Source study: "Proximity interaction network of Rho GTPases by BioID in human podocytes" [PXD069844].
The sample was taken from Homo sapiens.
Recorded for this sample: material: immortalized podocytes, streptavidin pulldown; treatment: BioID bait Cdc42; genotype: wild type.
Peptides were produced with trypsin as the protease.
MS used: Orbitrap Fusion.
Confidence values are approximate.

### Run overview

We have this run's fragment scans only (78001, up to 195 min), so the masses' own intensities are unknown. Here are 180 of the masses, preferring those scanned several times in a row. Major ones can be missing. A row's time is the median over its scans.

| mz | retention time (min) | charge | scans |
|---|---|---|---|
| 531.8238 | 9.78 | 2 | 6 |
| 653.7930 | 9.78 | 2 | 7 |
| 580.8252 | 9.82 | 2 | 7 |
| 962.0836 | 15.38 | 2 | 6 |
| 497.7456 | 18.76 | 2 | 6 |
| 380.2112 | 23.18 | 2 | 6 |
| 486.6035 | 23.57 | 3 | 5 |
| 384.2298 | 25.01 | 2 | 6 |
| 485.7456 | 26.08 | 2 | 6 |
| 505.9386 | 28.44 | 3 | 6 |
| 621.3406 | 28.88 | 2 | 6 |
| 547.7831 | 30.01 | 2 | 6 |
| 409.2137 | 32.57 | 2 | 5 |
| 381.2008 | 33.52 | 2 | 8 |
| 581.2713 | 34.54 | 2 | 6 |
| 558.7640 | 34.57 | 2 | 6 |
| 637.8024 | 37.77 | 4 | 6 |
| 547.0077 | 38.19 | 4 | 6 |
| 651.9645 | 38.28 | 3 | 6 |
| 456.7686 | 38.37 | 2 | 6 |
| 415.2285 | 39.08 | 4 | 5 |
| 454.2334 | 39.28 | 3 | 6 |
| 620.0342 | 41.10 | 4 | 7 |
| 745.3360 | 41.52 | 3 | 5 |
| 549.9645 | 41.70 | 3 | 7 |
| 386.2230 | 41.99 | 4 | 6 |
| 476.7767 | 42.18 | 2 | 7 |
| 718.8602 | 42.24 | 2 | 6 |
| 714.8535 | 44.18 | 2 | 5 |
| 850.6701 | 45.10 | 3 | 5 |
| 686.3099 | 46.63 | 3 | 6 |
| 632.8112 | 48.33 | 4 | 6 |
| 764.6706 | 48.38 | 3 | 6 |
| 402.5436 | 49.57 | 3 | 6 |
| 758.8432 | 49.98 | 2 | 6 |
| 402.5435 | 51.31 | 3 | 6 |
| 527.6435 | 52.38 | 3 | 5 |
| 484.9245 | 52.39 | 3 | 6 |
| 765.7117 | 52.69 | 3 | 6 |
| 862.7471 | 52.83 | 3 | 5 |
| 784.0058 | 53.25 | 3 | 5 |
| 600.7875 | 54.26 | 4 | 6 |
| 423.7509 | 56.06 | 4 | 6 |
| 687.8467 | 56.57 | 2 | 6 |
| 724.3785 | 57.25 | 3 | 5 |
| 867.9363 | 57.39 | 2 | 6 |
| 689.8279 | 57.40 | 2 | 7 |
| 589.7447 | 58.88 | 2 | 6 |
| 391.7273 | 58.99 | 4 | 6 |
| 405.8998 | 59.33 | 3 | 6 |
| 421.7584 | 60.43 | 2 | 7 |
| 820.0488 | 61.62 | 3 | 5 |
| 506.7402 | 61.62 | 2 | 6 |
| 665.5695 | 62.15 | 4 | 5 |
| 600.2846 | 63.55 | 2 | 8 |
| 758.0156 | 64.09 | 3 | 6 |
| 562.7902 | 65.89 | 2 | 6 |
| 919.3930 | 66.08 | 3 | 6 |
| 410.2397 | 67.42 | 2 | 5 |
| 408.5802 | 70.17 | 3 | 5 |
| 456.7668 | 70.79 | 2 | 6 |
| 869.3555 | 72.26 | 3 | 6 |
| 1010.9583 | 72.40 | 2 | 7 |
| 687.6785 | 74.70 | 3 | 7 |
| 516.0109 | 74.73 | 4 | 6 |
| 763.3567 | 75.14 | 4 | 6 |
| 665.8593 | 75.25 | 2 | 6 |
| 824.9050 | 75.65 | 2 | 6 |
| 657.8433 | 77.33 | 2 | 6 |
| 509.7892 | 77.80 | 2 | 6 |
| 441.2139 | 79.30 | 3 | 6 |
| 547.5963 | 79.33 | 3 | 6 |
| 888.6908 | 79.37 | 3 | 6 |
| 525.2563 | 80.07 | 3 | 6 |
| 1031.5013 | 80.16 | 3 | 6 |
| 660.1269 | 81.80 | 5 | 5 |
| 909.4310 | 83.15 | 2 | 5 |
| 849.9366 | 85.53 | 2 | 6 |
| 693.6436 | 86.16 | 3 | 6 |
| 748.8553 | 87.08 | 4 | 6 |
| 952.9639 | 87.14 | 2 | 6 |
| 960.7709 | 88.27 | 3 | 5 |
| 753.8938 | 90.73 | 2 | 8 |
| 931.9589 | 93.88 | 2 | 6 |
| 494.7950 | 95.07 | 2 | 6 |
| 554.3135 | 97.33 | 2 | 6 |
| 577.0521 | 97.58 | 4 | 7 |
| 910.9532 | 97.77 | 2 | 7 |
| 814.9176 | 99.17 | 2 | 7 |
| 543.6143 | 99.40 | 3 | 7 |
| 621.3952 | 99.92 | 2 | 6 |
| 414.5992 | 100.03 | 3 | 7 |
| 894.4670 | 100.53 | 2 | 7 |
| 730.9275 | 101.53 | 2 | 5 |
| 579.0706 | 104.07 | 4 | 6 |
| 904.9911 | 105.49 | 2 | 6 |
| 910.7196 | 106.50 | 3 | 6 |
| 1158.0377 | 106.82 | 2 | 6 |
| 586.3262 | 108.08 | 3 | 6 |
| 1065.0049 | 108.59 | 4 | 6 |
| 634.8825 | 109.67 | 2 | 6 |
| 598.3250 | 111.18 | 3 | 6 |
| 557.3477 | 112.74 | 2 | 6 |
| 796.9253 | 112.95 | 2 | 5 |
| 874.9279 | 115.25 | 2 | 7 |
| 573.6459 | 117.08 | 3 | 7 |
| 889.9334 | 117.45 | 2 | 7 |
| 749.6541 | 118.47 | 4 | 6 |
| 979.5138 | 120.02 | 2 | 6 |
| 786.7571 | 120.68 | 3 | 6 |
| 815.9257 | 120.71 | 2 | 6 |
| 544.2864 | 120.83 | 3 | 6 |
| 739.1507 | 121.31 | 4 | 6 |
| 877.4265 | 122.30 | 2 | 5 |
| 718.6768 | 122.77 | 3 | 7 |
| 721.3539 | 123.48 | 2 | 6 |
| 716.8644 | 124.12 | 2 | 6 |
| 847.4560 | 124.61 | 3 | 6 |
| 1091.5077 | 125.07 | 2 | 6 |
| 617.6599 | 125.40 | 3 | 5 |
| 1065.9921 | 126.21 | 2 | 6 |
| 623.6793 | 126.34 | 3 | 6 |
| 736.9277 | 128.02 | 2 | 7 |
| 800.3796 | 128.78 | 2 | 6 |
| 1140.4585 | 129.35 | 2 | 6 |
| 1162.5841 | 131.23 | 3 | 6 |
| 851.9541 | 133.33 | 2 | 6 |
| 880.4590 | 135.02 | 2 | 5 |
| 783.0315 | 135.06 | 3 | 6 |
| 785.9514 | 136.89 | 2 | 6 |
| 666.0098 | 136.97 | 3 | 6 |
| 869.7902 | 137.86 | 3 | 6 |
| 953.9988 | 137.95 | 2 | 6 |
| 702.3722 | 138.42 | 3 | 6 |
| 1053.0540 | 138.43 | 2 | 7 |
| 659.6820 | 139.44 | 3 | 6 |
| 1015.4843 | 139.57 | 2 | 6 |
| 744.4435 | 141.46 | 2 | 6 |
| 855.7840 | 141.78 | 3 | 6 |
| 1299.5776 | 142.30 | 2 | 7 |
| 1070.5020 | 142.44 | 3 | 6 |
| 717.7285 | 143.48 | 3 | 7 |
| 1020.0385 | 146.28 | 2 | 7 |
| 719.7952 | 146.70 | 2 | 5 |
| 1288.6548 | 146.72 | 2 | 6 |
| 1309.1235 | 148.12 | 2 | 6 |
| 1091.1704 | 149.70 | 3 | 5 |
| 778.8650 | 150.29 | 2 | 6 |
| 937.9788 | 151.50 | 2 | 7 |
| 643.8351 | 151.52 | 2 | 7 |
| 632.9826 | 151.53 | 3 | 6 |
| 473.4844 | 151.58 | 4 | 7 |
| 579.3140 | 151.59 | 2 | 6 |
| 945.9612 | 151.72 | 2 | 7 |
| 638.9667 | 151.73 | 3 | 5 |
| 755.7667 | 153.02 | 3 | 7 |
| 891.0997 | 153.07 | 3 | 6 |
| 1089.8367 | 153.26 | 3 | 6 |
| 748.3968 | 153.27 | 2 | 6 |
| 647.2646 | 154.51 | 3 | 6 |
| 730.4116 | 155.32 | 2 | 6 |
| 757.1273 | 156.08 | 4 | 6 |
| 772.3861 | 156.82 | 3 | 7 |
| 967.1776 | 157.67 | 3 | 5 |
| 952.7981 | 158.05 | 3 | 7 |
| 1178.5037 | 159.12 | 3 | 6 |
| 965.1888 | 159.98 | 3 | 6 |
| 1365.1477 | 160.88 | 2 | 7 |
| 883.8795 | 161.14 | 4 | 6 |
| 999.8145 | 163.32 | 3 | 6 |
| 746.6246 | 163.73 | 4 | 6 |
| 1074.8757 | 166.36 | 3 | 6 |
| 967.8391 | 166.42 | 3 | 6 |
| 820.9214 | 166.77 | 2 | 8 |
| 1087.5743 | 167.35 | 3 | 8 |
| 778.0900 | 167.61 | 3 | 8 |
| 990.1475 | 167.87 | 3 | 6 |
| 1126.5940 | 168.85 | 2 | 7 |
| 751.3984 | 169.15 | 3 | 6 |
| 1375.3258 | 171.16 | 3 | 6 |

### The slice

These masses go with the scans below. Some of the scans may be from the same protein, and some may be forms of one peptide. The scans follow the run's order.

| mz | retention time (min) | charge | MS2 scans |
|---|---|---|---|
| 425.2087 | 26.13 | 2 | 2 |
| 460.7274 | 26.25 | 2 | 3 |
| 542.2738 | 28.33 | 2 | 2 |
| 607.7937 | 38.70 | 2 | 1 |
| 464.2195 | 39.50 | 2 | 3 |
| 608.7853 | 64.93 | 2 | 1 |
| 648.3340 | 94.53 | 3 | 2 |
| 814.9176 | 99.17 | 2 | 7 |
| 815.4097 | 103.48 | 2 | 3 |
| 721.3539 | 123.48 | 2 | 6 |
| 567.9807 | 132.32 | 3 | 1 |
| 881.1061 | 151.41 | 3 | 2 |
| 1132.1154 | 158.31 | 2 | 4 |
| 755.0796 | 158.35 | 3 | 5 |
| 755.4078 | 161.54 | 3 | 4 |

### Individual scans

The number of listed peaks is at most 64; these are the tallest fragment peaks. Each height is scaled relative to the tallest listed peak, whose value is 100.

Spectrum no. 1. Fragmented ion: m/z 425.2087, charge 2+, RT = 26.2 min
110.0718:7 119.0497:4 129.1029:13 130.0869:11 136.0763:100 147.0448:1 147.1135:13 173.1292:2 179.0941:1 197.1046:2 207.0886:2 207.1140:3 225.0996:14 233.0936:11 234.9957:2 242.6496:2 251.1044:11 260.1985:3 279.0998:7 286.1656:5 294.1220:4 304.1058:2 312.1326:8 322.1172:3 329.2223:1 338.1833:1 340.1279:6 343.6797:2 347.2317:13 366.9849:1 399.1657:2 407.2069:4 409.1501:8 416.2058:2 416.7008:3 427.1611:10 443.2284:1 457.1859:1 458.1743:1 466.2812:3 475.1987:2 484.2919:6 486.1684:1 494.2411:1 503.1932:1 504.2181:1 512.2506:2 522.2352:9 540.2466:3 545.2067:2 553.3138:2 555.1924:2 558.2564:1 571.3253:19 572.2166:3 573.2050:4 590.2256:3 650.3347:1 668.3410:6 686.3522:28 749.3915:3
Fragment assignments: 147.11: y1 +K, 260.20: y2 +L, 347.23: y3 +S, 484.29: y4 +H, 242.65: y4++, 571.33: y5 +S, 286.17: y5++, 686.35: y6 +D, 343.68: y6++, 279.10: b2 +YD, 503.19: b4 +SH, 590.23: b5 +S, 129.10: y1-H2O, 130.09: y1-NH3, 329.22: y3-H2O, 466.28: y4-H2O, 553.31: y5-H2O, 668.34: y6-H2O, 572.22: b5-H2O, 251.10: a2, 475.20: a4, 416.21: precursor-H2O++, 416.70: precursor-NH3++, 197.10: int SH-CO, 207.09: int SH-H2O, 225.10: int SH, 294.12: int SHS-H2O, 312.13: int SHS, 322.12: int DSH-H2O, 338.18: int HSL, 340.13: int DSH, 427.16: int DSHS, 110.07: imm(H), 136.08: imm(Y)
Candidates, best first:
#1 YDSHSLK | 99%

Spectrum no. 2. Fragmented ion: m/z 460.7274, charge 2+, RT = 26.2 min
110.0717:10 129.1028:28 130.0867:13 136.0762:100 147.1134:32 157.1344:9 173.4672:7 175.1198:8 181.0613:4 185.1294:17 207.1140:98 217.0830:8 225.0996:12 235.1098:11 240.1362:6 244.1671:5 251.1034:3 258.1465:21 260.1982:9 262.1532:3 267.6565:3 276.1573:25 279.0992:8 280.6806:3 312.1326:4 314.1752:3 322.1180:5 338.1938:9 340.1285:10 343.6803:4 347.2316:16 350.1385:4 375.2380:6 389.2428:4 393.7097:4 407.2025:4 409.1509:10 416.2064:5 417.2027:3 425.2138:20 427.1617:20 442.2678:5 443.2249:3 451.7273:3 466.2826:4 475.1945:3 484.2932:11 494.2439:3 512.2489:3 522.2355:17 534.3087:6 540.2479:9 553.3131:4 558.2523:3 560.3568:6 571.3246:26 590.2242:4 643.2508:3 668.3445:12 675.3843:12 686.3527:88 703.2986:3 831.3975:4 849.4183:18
Relative to scan 1, this peptide measures about 71.04 Da heavier. The peaks in common include that scan's y1, y2, y3, y4, y5, y6 and y6++. Shifted by that mass: that scan's b2 to 350.14 (b3 here).
Fragment assignments: 147.11: y1 +K, 260.20: y2 +L, 347.23: y3 +S, 484.29: y4 +H, 571.32: y5 +S, 686.35: y6 +D, 343.68: y6++, 849.42: y7 +Y, 425.21: y7++, 235.11: b2 +AY, 350.14: b3 +D, 129.10: y1-H2O, 130.09: y1-NH3, 466.28: y4-H2O, 553.31: y5-H2O, 668.34: y6-H2O, 416.21: y7-H2O++, 643.25: b6-H2O, 207.11: a2, 451.73: precursor-H2O++, 225.10: int SH, 251.10: int YD-CO, 279.10: int YD, 312.13: int SHS, 322.12: int DSH-H2O, 340.13: int DSH, 427.16: int DSHS, 110.07: imm(H), 136.08: imm(Y)
Candidates, best first:
#1 AYDSHSLK | 99%

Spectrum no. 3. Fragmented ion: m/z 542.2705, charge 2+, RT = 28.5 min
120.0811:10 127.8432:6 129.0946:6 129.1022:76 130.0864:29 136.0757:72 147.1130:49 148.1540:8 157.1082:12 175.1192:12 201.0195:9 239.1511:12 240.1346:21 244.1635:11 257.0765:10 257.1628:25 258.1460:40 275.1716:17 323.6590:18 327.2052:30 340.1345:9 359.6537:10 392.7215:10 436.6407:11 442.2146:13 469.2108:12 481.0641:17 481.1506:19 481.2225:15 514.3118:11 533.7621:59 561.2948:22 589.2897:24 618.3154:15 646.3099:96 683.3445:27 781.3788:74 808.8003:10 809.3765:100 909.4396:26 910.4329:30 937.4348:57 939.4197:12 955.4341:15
Fragment assignments: 147.11: y1 +K, 275.17: y2 +Q, 442.21: b6, 589.29: b7 +F, 646.31: b8 +G, 323.66: b8++, 809.38: b9 +Y, 937.43: b10 +Q, 129.10: y1-H2O, 130.09: y1-NH3, 257.16: y2-H2O, 258.15: y2-NH3, 561.29: a7, 618.32: a8, 781.38: a9, 909.44: a10, 533.76: precursor-NH3++, 120.08: imm(F), 136.08: imm(Y)
Candidates, best first:
#1 RGGGGGFGYQK | 99%

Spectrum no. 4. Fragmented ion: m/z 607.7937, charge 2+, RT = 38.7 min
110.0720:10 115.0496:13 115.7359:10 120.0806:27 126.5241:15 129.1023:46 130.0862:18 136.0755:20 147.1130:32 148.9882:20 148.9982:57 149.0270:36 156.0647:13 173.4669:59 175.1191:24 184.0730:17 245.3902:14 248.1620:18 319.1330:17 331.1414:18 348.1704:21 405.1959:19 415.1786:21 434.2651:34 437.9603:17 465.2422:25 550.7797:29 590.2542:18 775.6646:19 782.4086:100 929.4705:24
Fragment assignments: 147.11: y1 +K, 248.16: y2 +T, 434.27: y3 +K[Carboxymethyl], 782.41: y6 +GYQ, 929.47: y7 +F, 465.24: y7++, 550.78: y10++ +GGG, 115.05: b2 +GG, 129.10: y1-H2O, 130.09: y1-NH3, 415.18: b6-H2O, 120.08: imm(F), 136.08: imm(Y)
Candidates, best first:
#1 GGGGGFGYQK[Carboxymethyl]TK | 75%

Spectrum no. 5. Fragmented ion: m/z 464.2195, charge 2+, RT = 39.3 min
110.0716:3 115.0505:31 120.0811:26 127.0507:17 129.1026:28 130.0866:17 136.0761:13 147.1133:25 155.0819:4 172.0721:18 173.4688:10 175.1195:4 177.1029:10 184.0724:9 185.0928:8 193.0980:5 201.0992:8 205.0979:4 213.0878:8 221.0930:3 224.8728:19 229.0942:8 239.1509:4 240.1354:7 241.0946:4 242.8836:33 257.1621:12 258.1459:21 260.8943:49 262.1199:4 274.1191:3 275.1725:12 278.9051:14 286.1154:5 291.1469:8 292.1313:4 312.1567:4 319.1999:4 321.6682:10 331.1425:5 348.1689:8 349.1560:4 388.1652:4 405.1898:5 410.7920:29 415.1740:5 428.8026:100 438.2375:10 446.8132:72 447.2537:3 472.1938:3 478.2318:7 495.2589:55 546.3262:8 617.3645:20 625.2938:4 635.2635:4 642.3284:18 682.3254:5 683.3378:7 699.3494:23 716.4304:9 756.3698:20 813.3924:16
Relative to scan 3, this peptide measures about 156.10 Da lighter. Shared peaks include scan 3's y1 and y2. Moved by the same mass: that scan's b6 to 286.12 (b5 here).
Fragment assignments: 147.11: y1 +K, 275.17: y2 +Q, 438.24: y3 +Y, 495.26: y4 +G, 642.33: y5 +F, 321.67: y5++, 699.35: y6 +G, 756.37: y7 +G, 813.39: y8 +G, 115.05: b2 +GG, 172.07: b3 +G, 229.09: b4 +G, 286.12: b5 +G, 129.10: y1-H2O, 130.09: y1-NH3, 257.16: y2-H2O, 258.15: y2-NH3, 478.23: y4-NH3, 682.33: y6-NH3, 415.17: b6-H2O, 472.19: b7-H2O, 635.26: b8-H2O, 201.10: a4, 262.12: int GGF, 120.08: imm(F), 136.08: imm(Y)
Candidates, best first:
#1 GGGGGFGYQK | 99%
Apparently also in the isolation window: DPVAVQTAK (2+, m/z 464.76): 213.09: b2, 312.16: b3, 319.20: y3, 546.33: y5, 617.36: y6, 716.43: y7

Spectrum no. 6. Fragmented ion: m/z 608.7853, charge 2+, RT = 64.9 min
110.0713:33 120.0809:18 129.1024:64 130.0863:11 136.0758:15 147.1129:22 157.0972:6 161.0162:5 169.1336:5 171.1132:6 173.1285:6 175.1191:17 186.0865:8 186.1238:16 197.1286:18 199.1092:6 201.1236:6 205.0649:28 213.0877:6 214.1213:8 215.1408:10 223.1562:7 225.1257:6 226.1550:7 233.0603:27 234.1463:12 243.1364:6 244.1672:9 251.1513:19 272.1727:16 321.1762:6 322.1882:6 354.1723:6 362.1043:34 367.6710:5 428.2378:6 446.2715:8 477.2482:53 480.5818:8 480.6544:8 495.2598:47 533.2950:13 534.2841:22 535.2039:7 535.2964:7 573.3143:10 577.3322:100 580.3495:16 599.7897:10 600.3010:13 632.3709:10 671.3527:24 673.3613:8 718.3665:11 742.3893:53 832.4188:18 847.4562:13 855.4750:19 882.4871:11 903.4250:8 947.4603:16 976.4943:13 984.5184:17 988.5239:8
Fragment assignments: 147.11: y1 +K, 234.15: y2 +S, 321.18: y3 +S, 671.35: y6 +HNV, 742.39: y7 +A, 855.48: y8 +I, 428.24: y8++, 984.52: y9 +E, 233.06: b2 +C[Carboxymethyl]A, 362.10: b3 +E, 129.10: y1-H2O, 130.09: y1-NH3, 205.06: a2, 599.79: precursor-H2O++, 322.19: int IAH, 110.07: imm(H)
Candidates, best first:
#1 C[Carboxymethyl]AEIAHNVSSK | 99%

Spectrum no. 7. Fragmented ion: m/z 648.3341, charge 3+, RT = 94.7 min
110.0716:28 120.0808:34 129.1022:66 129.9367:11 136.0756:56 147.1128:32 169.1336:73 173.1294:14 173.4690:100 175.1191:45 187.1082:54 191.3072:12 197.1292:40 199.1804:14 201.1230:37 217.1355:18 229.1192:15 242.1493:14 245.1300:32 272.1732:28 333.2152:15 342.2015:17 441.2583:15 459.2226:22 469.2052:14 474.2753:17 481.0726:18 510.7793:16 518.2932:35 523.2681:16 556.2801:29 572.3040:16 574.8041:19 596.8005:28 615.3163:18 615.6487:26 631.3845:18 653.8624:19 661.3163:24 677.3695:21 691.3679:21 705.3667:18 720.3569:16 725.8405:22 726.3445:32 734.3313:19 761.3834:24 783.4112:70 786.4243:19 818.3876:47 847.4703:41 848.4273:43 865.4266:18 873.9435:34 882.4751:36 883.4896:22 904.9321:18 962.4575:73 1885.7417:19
Fragment assignments: 147.11: y1 +K, 518.29: y4 +GK[Carboxymethyl]Q, 761.38: y6 +NE, 848.43: y7 +S, 962.46: y8 +N, 873.94: y15++, 615.32: y16+++ +P, 197.13: b2 +VP, 441.26: b4 +PF, 882.48: b8, 129.10: y1-H2O, 865.43: y15-NH3++, 169.13: a2, 459.22: int PFVD, 556.28: int PPFVD, 120.08: imm(F), 615.65: y16+++ iso1
Candidates, best first:
#1 VPPFVDLNVNSNEGK[Carboxymethyl]QK | 70%

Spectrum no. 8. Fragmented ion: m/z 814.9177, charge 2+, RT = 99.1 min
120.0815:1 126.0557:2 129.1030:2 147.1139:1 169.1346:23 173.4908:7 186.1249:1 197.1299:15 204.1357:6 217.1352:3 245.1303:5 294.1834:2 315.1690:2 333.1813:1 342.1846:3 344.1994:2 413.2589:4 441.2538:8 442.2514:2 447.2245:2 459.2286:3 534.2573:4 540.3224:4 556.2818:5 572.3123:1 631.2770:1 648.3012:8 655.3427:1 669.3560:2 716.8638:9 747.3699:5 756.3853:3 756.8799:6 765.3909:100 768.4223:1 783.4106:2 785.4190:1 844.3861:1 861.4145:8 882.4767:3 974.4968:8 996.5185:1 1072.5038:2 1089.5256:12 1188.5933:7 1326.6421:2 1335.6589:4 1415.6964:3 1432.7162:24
Fragment assignments: 147.11: y1 +K, 204.14: y2 +G, 333.18: y3 +E, 447.22: y4 +N, 534.26: y5 +S, 648.30: y6 +N, 747.37: y7 +V, 861.41: y8 +N, 974.50: y9 +L, 1089.53: y10 +D, 1188.59: y11 +V, 1335.66: y12 +F, 1432.72: y13 +P, 716.86: y13++, 765.39: y14++ +P, 197.13: b2 +VP, 294.18: b3 +P, 441.25: b4 +F, 540.32: b5 +V, 655.34: b6 +D, 882.48: b8 +LN, 129.10: y1-H2O, 186.12: y2-H2O, 315.17: y3-H2O, 631.28: y6-NH3, 844.39: y8-NH3, 1072.50: y10-NH3, 1415.70: y13-NH3, 756.39: y14-H2O++, 756.88: y14-NH3++, 169.13: a2, 413.26: a4, 217.14: int PF-CO, 245.13: int PF, 342.18: int PPF, 344.20: int PFV, 459.23: int PFVD, 556.28: int PPFVD, 572.31: int PFVDL, 120.08: imm(F)
Candidates, best first:
#1 VPPFVDLNVNSNEGK | 99%

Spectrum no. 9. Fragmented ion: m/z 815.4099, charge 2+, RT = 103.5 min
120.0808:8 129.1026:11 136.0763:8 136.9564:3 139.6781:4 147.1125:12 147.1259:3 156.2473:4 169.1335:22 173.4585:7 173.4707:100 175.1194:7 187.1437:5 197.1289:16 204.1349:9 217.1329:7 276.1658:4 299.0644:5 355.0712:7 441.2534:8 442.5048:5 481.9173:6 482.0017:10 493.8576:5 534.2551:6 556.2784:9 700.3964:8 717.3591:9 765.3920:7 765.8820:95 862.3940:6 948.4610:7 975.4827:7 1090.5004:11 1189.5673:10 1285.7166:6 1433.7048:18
Compared with scan 8, this peptide measures about 0.98 Da heavier. The peaks in common include scan 8's b2, b4, y1, y2 and y5. Moved by the same mass: that scan's y8 to 862.39, y9 to 975.48, y10 to 1090.50, y11 to 1189.57, y13 to 1433.70.
Fragment assignments: 147.11: y1 +K, 204.13: y2 +G, 534.26: y5 +SNE, 862.39: y8 +NVN[Deamidated], 975.48: y9 +L, 1090.50: y10 +D, 1189.57: y11 +V, 1433.70: y13 +PF, 717.36: y13++, 765.88: y14++ +P, 197.13: b2 +VP, 441.25: b4 +PF, 129.10: y1-H2O, 276.17: b3-H2O, 169.13: a2, 556.28: int PPFVD, 120.08: imm(F)
Candidates, best first:
#1 VPPFVDLNVN[Deamidated]SNEGK | 50%
#2 VPPFVDLN[Deamidated]VNSNEGK | 45%
Same sequence; the site is what is uncertain.

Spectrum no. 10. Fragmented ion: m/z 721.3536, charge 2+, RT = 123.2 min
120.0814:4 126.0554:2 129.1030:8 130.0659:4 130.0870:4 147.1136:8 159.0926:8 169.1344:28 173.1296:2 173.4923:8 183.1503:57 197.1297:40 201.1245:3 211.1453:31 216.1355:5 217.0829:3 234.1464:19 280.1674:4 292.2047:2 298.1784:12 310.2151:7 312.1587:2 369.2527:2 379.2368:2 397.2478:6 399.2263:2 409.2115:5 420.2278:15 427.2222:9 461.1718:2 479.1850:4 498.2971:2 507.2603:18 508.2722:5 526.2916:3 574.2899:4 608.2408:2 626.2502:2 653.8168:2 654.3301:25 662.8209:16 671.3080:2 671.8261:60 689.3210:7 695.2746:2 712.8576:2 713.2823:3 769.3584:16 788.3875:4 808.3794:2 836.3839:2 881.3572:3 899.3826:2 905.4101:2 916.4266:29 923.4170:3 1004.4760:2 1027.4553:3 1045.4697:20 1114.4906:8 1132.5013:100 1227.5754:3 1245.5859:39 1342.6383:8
Fragment assignments: 147.11: y1 +K, 234.15: y2 +S, 420.23: y3 +W, 507.26: y4 +S, 654.33: y5 +F, 769.36: y6 +D, 916.43: y7 +F, 1045.47: y8 +E, 1132.50: y9 +S, 1245.59: y10 +L, 1342.64: y11 +P, 671.83: y11++, 197.13: b2 +VP, 310.22: b3 +L, 397.25: b4 +S, 526.29: b5 +E, 788.39: b7 +FD, 129.10: y1-H2O, 130.09: y1-NH3, 216.14: y2-H2O, 1027.46: y8-H2O, 1114.49: y9-H2O, 1227.58: y10-H2O, 662.82: y11-H2O++, 292.20: b3-H2O, 379.24: b4-H2O, 1004.48: b9-H2O, 169.13: a2, 369.25: a4, 498.30: a5, 173.13: int LS-CO, 183.15: int PL-CO, 201.12: int LS, 211.15: int PL, 217.08: int SE, 280.17: int PLS-H2O, 298.18: int PLS, 427.22: int PLSE, 574.29: int PLSEF, 689.32: int PLSEFD, 120.08: imm(F), 159.09: imm(W)
Candidates, best first:
#1 VPLSEFDFSWSK | 99%

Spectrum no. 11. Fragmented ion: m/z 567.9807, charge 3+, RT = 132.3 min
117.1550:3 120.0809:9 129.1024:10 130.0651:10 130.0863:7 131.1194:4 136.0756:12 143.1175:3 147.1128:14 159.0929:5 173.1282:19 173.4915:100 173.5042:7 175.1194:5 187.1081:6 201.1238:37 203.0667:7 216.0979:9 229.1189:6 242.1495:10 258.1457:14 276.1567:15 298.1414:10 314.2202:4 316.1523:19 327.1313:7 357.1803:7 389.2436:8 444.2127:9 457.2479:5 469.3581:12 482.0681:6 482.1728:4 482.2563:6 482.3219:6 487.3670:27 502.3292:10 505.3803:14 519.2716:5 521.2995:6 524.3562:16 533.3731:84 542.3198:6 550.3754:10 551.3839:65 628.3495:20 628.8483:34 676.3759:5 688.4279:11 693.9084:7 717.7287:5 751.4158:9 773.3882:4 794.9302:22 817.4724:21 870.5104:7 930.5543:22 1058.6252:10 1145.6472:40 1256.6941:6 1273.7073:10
Fragment assignments: 147.11: y1 +K, 276.16: y2 +E, 389.24: y3 +I, 502.33: y4 +L, 688.43: y5 +K[Carboxymethyl], 817.47: y6 +E, 930.55: y7 +L, 1058.63: y8 +Q, 1145.65: y9 +S, 1273.71: y10 +Q, 693.91: y11++ +I, 751.42: y12++ +D, 794.93: y13++ +S, 201.12: b2 +IS, 316.15: b3 +D, 129.10: y1-H2O, 130.09: y1-NH3, 258.15: y2-H2O, 521.30: y8-NH3++, 1256.69: y10-NH3, 628.35: y10-H2O++, 628.85: y10-NH3++, 298.14: b3-H2O, 173.13: a2, 203.07: int SD, 216.10: int QS, 229.12: int DI, 242.15: int IQ, 357.18: int DIQ, 444.21: int SDIQ, 542.32: int LEK[Carboxymethyl]L
Candidates, best first:
#1 ISDIQSQLEK[Carboxymethyl]LIEK | 75%

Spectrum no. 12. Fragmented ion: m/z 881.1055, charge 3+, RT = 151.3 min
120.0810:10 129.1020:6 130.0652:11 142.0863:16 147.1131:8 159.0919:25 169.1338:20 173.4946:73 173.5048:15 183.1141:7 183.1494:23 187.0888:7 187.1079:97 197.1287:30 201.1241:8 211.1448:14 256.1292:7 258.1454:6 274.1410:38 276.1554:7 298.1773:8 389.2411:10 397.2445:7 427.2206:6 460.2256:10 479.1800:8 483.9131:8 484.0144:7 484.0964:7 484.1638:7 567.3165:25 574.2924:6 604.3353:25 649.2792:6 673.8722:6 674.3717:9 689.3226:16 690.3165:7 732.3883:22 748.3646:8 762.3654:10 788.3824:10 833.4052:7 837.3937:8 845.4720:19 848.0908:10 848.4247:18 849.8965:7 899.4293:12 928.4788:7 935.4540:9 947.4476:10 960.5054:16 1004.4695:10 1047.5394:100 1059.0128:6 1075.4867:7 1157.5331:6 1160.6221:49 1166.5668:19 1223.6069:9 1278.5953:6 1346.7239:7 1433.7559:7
Compared with scan 10, this peptide measures about 1199.60 Da heavier. Recurring here: that scan's b2, b4, b7 and y1. Shifted by that mass: scan 10's y2 to 1433.76 (y12 here).
Fragment assignments: 147.11: y1 +K, 276.16: y2 +E, 389.24: y3 +L, 604.34: y5 +SQ, 732.39: y6 +Q, 845.47: y7 +I, 960.51: y8 +D, 1047.54: y9 +S, 1160.62: y10 +I, 1346.72: y11 +K[Carboxymethyl], 673.87: y11++, 1433.76: y12 +S, 1166.57: y19++, 848.09: y21+++ +PL, 197.13: b2 +VP, 397.24: b4 +LS, 788.38: b7 +EFD, 935.45: b8 +F, 129.10: y1-H2O, 258.15: y2-H2O, 1157.53: y19-H2O++, 1004.47: b9-H2O, 169.13: a2, 183.11: int LS-H2O, 183.15: int PL-CO, 201.12: int LS, 211.14: int PL, 256.13: int SK[Carboxymethyl]-H2O, 274.14: int SK[Carboxymethyl], 298.18: int PLS, 427.22: int PLSE, 479.18: int SEFD, 574.29: int PLSEF, 120.08: imm(F), 159.09: imm(W), 674.37: y11++ iso1, 848.42: y21+++ iso1
Candidates, best first:
#1 VPLSEFDFSWSK[Carboxymethyl]ISDIQSQLEK | 75%

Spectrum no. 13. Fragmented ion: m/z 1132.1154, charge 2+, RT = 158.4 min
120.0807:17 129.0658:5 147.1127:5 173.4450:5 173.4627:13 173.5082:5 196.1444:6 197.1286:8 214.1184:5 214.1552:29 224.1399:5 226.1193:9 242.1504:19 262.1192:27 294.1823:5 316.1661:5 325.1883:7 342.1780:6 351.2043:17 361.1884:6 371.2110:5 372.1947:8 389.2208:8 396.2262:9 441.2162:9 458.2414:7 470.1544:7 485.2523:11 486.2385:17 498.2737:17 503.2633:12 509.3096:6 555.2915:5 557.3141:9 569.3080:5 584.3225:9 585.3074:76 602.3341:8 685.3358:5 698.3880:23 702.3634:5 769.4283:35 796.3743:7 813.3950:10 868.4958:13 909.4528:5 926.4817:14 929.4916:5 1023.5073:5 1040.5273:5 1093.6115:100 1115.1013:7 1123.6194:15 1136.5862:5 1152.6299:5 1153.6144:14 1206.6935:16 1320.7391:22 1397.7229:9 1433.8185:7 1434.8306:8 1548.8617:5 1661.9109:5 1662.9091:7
Fragment assignments: 147.11: y1 +K, 294.18: y2 +F, 351.20: y3 +G, 498.27: y4 +F, 585.31: y5 +S, 698.39: y6 +L, 769.43: y7 +A, 868.50: y8 +V, 1093.61: y10 +PQ, 1206.69: y11 +L, 1320.74: y12 +N, 1433.82: y13 +L, 1661.91: y15 +NN, 242.15: b2 +QI, 389.22: b3 +F, 503.26: b4 +N, 602.33: b5 +V, 929.49: y17-NH3++, 224.14: b2-H2O, 371.21: b3-H2O, 372.19: b3-NH3, 485.25: b4-H2O, 486.24: b4-NH3, 584.32: b5-H2O, 813.40: b7-NH3, 926.48: b8-NH3, 1040.53: b9-NH3, 1152.63: b10-H2O, 1153.61: b10-NH3, 214.16: a2, 1123.62: precursor-NH3++, 214.12: int NV, 226.12: int PQ, 262.12: int FN, 325.19: int NLP, 342.18: int NNL, 361.19: int FNV, 396.23: int PQVA, 509.31: int PQVAL, 120.08: imm(F), 1434.83: y13 iso1, 1662.91: y15 iso1
Candidates, best first:
#1 QIFNVNNLNLPQVALSFGFK | 99%

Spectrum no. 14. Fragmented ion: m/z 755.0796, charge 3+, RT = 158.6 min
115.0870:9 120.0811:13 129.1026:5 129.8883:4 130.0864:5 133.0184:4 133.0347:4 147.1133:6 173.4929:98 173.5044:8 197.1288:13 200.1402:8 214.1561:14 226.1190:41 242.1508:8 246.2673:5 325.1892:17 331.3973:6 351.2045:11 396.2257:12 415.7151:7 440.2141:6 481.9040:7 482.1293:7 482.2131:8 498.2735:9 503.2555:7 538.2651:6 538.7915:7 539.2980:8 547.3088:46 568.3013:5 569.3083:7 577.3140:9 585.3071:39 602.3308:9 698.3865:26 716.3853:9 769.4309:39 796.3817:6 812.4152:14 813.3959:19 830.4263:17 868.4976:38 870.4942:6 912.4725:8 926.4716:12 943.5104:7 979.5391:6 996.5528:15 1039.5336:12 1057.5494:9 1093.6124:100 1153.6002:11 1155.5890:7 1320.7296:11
The same neutral mass as scan 13, in a different charge state and at about the same time. Shared peaks include that scan's y3, y4, y5, y6, y7, y8, y10 and y12.
Fragment assignments: 147.11: y1 +K, 351.20: y3 +GF, 498.27: y4 +F, 585.31: y5 +S, 698.39: y6 +L, 769.43: y7 +A, 868.50: y8 +V, 996.55: y9 +Q, 1093.61: y10 +P, 547.31: y10++, 1320.73: y12 +NL, 242.15: b2 +QI, 503.26: b4 +FN, 602.33: b5 +V, 716.39: b6 +N, 830.43: b7 +N, 943.51: b8 +L, 1057.55: b9 +N, 129.10: y1-H2O, 130.09: y1-NH3, 979.54: y9-NH3, 538.79: y10-NH3++, 812.42: b7-H2O, 813.40: b7-NH3, 926.47: b8-NH3, 1039.53: b9-H2O, 1153.60: b10-NH3, 214.16: a2, 226.12: int PQ, 325.19: int NLP, 396.23: int PQVA, 120.08: imm(F), 539.30: y10-NH3++ iso1
Candidates, best first:
#1 QIFNVNNLNLPQVALSFGFK | 99%

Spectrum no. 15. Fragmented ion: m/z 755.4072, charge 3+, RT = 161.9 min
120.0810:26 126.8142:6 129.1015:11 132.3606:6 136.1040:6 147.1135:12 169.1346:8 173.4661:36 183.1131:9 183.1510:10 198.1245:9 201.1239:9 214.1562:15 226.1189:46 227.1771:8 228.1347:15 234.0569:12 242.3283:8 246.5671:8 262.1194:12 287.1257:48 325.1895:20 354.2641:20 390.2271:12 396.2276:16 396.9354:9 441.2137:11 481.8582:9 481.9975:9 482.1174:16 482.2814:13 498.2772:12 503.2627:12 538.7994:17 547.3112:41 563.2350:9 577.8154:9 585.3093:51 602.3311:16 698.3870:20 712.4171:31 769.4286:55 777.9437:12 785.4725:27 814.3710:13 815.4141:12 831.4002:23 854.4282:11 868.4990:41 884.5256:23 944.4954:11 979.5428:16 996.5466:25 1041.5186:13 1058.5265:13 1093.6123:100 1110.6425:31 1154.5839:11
Compared with scan 14, this peptide measures about 0.98 Da heavier. The peaks in common include that scan's y4, y5, y6, y7, y8, y9, y10 and y10++. Moved by the same mass: scan 14's b7 to 831.40, b8 to 944.50, b9 to 1058.53.
Fragment assignments: 147.11: y1 +K, 498.28: y4 +FGF, 585.31: y5 +S, 698.39: y6 +L, 769.43: y7 +A, 868.50: y8 +V, 996.55: y9 +Q, 1093.61: y10 +P, 547.31: y10++, 503.26: b4, 602.33: b5 +V, 831.40: b7 +NN[Deamidated], 944.50: b8 +L, 1058.53: b9 +N, 129.10: y1-H2O, 979.54: y9-NH3, 538.80: y10-NH3++, 814.37: b7-NH3, 1041.52: b9-NH3, 1154.58: b10-NH3, 214.16: a2, 183.11: int LS-H2O, 198.12: int PQ-CO, 201.12: int LS, 226.12: int PQ, 228.13: int LN, 262.12: int FN, 325.19: int NLP, 396.23: int PQVA, 120.08: imm(F)
Candidates, best first:
#1 QIFNVNN[Deamidated]LNLPQVALSFGFK | 60%
#2 QIFNVN[Deamidated]NLNLPQVALSFGFK | 35%
Same sequence; the site is what is uncertain.

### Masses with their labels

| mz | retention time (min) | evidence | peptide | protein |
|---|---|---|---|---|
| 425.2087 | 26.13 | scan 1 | YDSHSLK | DDX18 |
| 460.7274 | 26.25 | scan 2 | AYDSHSLK | DDX18 |
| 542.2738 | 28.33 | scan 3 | RGGGGGFGYQK | DDX18 |
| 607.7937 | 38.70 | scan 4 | GGGGGFGYQK[Carboxymethyl]TK (uncertain) | DDX18, if the peptide is right |
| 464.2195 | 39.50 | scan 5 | GGGGGFGYQK | DDX18 |
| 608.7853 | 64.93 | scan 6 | C[Carboxymethyl]AEIAHNVSSK | RPL32 |
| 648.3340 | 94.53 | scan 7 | VPPFVDLNVNSNEGK[Carboxymethyl]QK (uncertain) | DDX18, if the peptide is right |
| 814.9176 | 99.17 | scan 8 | VPPFVDLNVNSNEGK | DDX18 |
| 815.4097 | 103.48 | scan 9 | VPPFVDLNVN[Deamidated]SNEGK (site uncertain) | DDX18 |
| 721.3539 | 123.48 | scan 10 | VPLSEFDFSWSK | DDX18 |
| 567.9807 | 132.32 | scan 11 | ISDIQSQLEK[Carboxymethyl]LIEK (uncertain) | DDX18, if the peptide is right |
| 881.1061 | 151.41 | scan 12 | VPLSEFDFSWSK[Carboxymethyl]ISDIQSQLEK (uncertain) | DDX18, if the peptide is right |
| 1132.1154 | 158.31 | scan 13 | QIFNVNNLNLPQVALSFGFK | DDX18 |
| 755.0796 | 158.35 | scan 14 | QIFNVNNLNLPQVALSFGFK | DDX18 |
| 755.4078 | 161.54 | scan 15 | QIFNVNN[Deamidated]LNLPQVALSFGFK (site uncertain) | DDX18 |

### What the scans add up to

- Scans 1, 2, 3, 5, 8, 9, 10, 13, 14 and 15: 7 peptides of ATP-dependent RNA helicase DDX18 (DDX18, Q9NVP1). These scans cover residues 546-557, 589-631 and 635-645 of its 670 residues. Scans 4, 7, 11 and 12 may belong here too.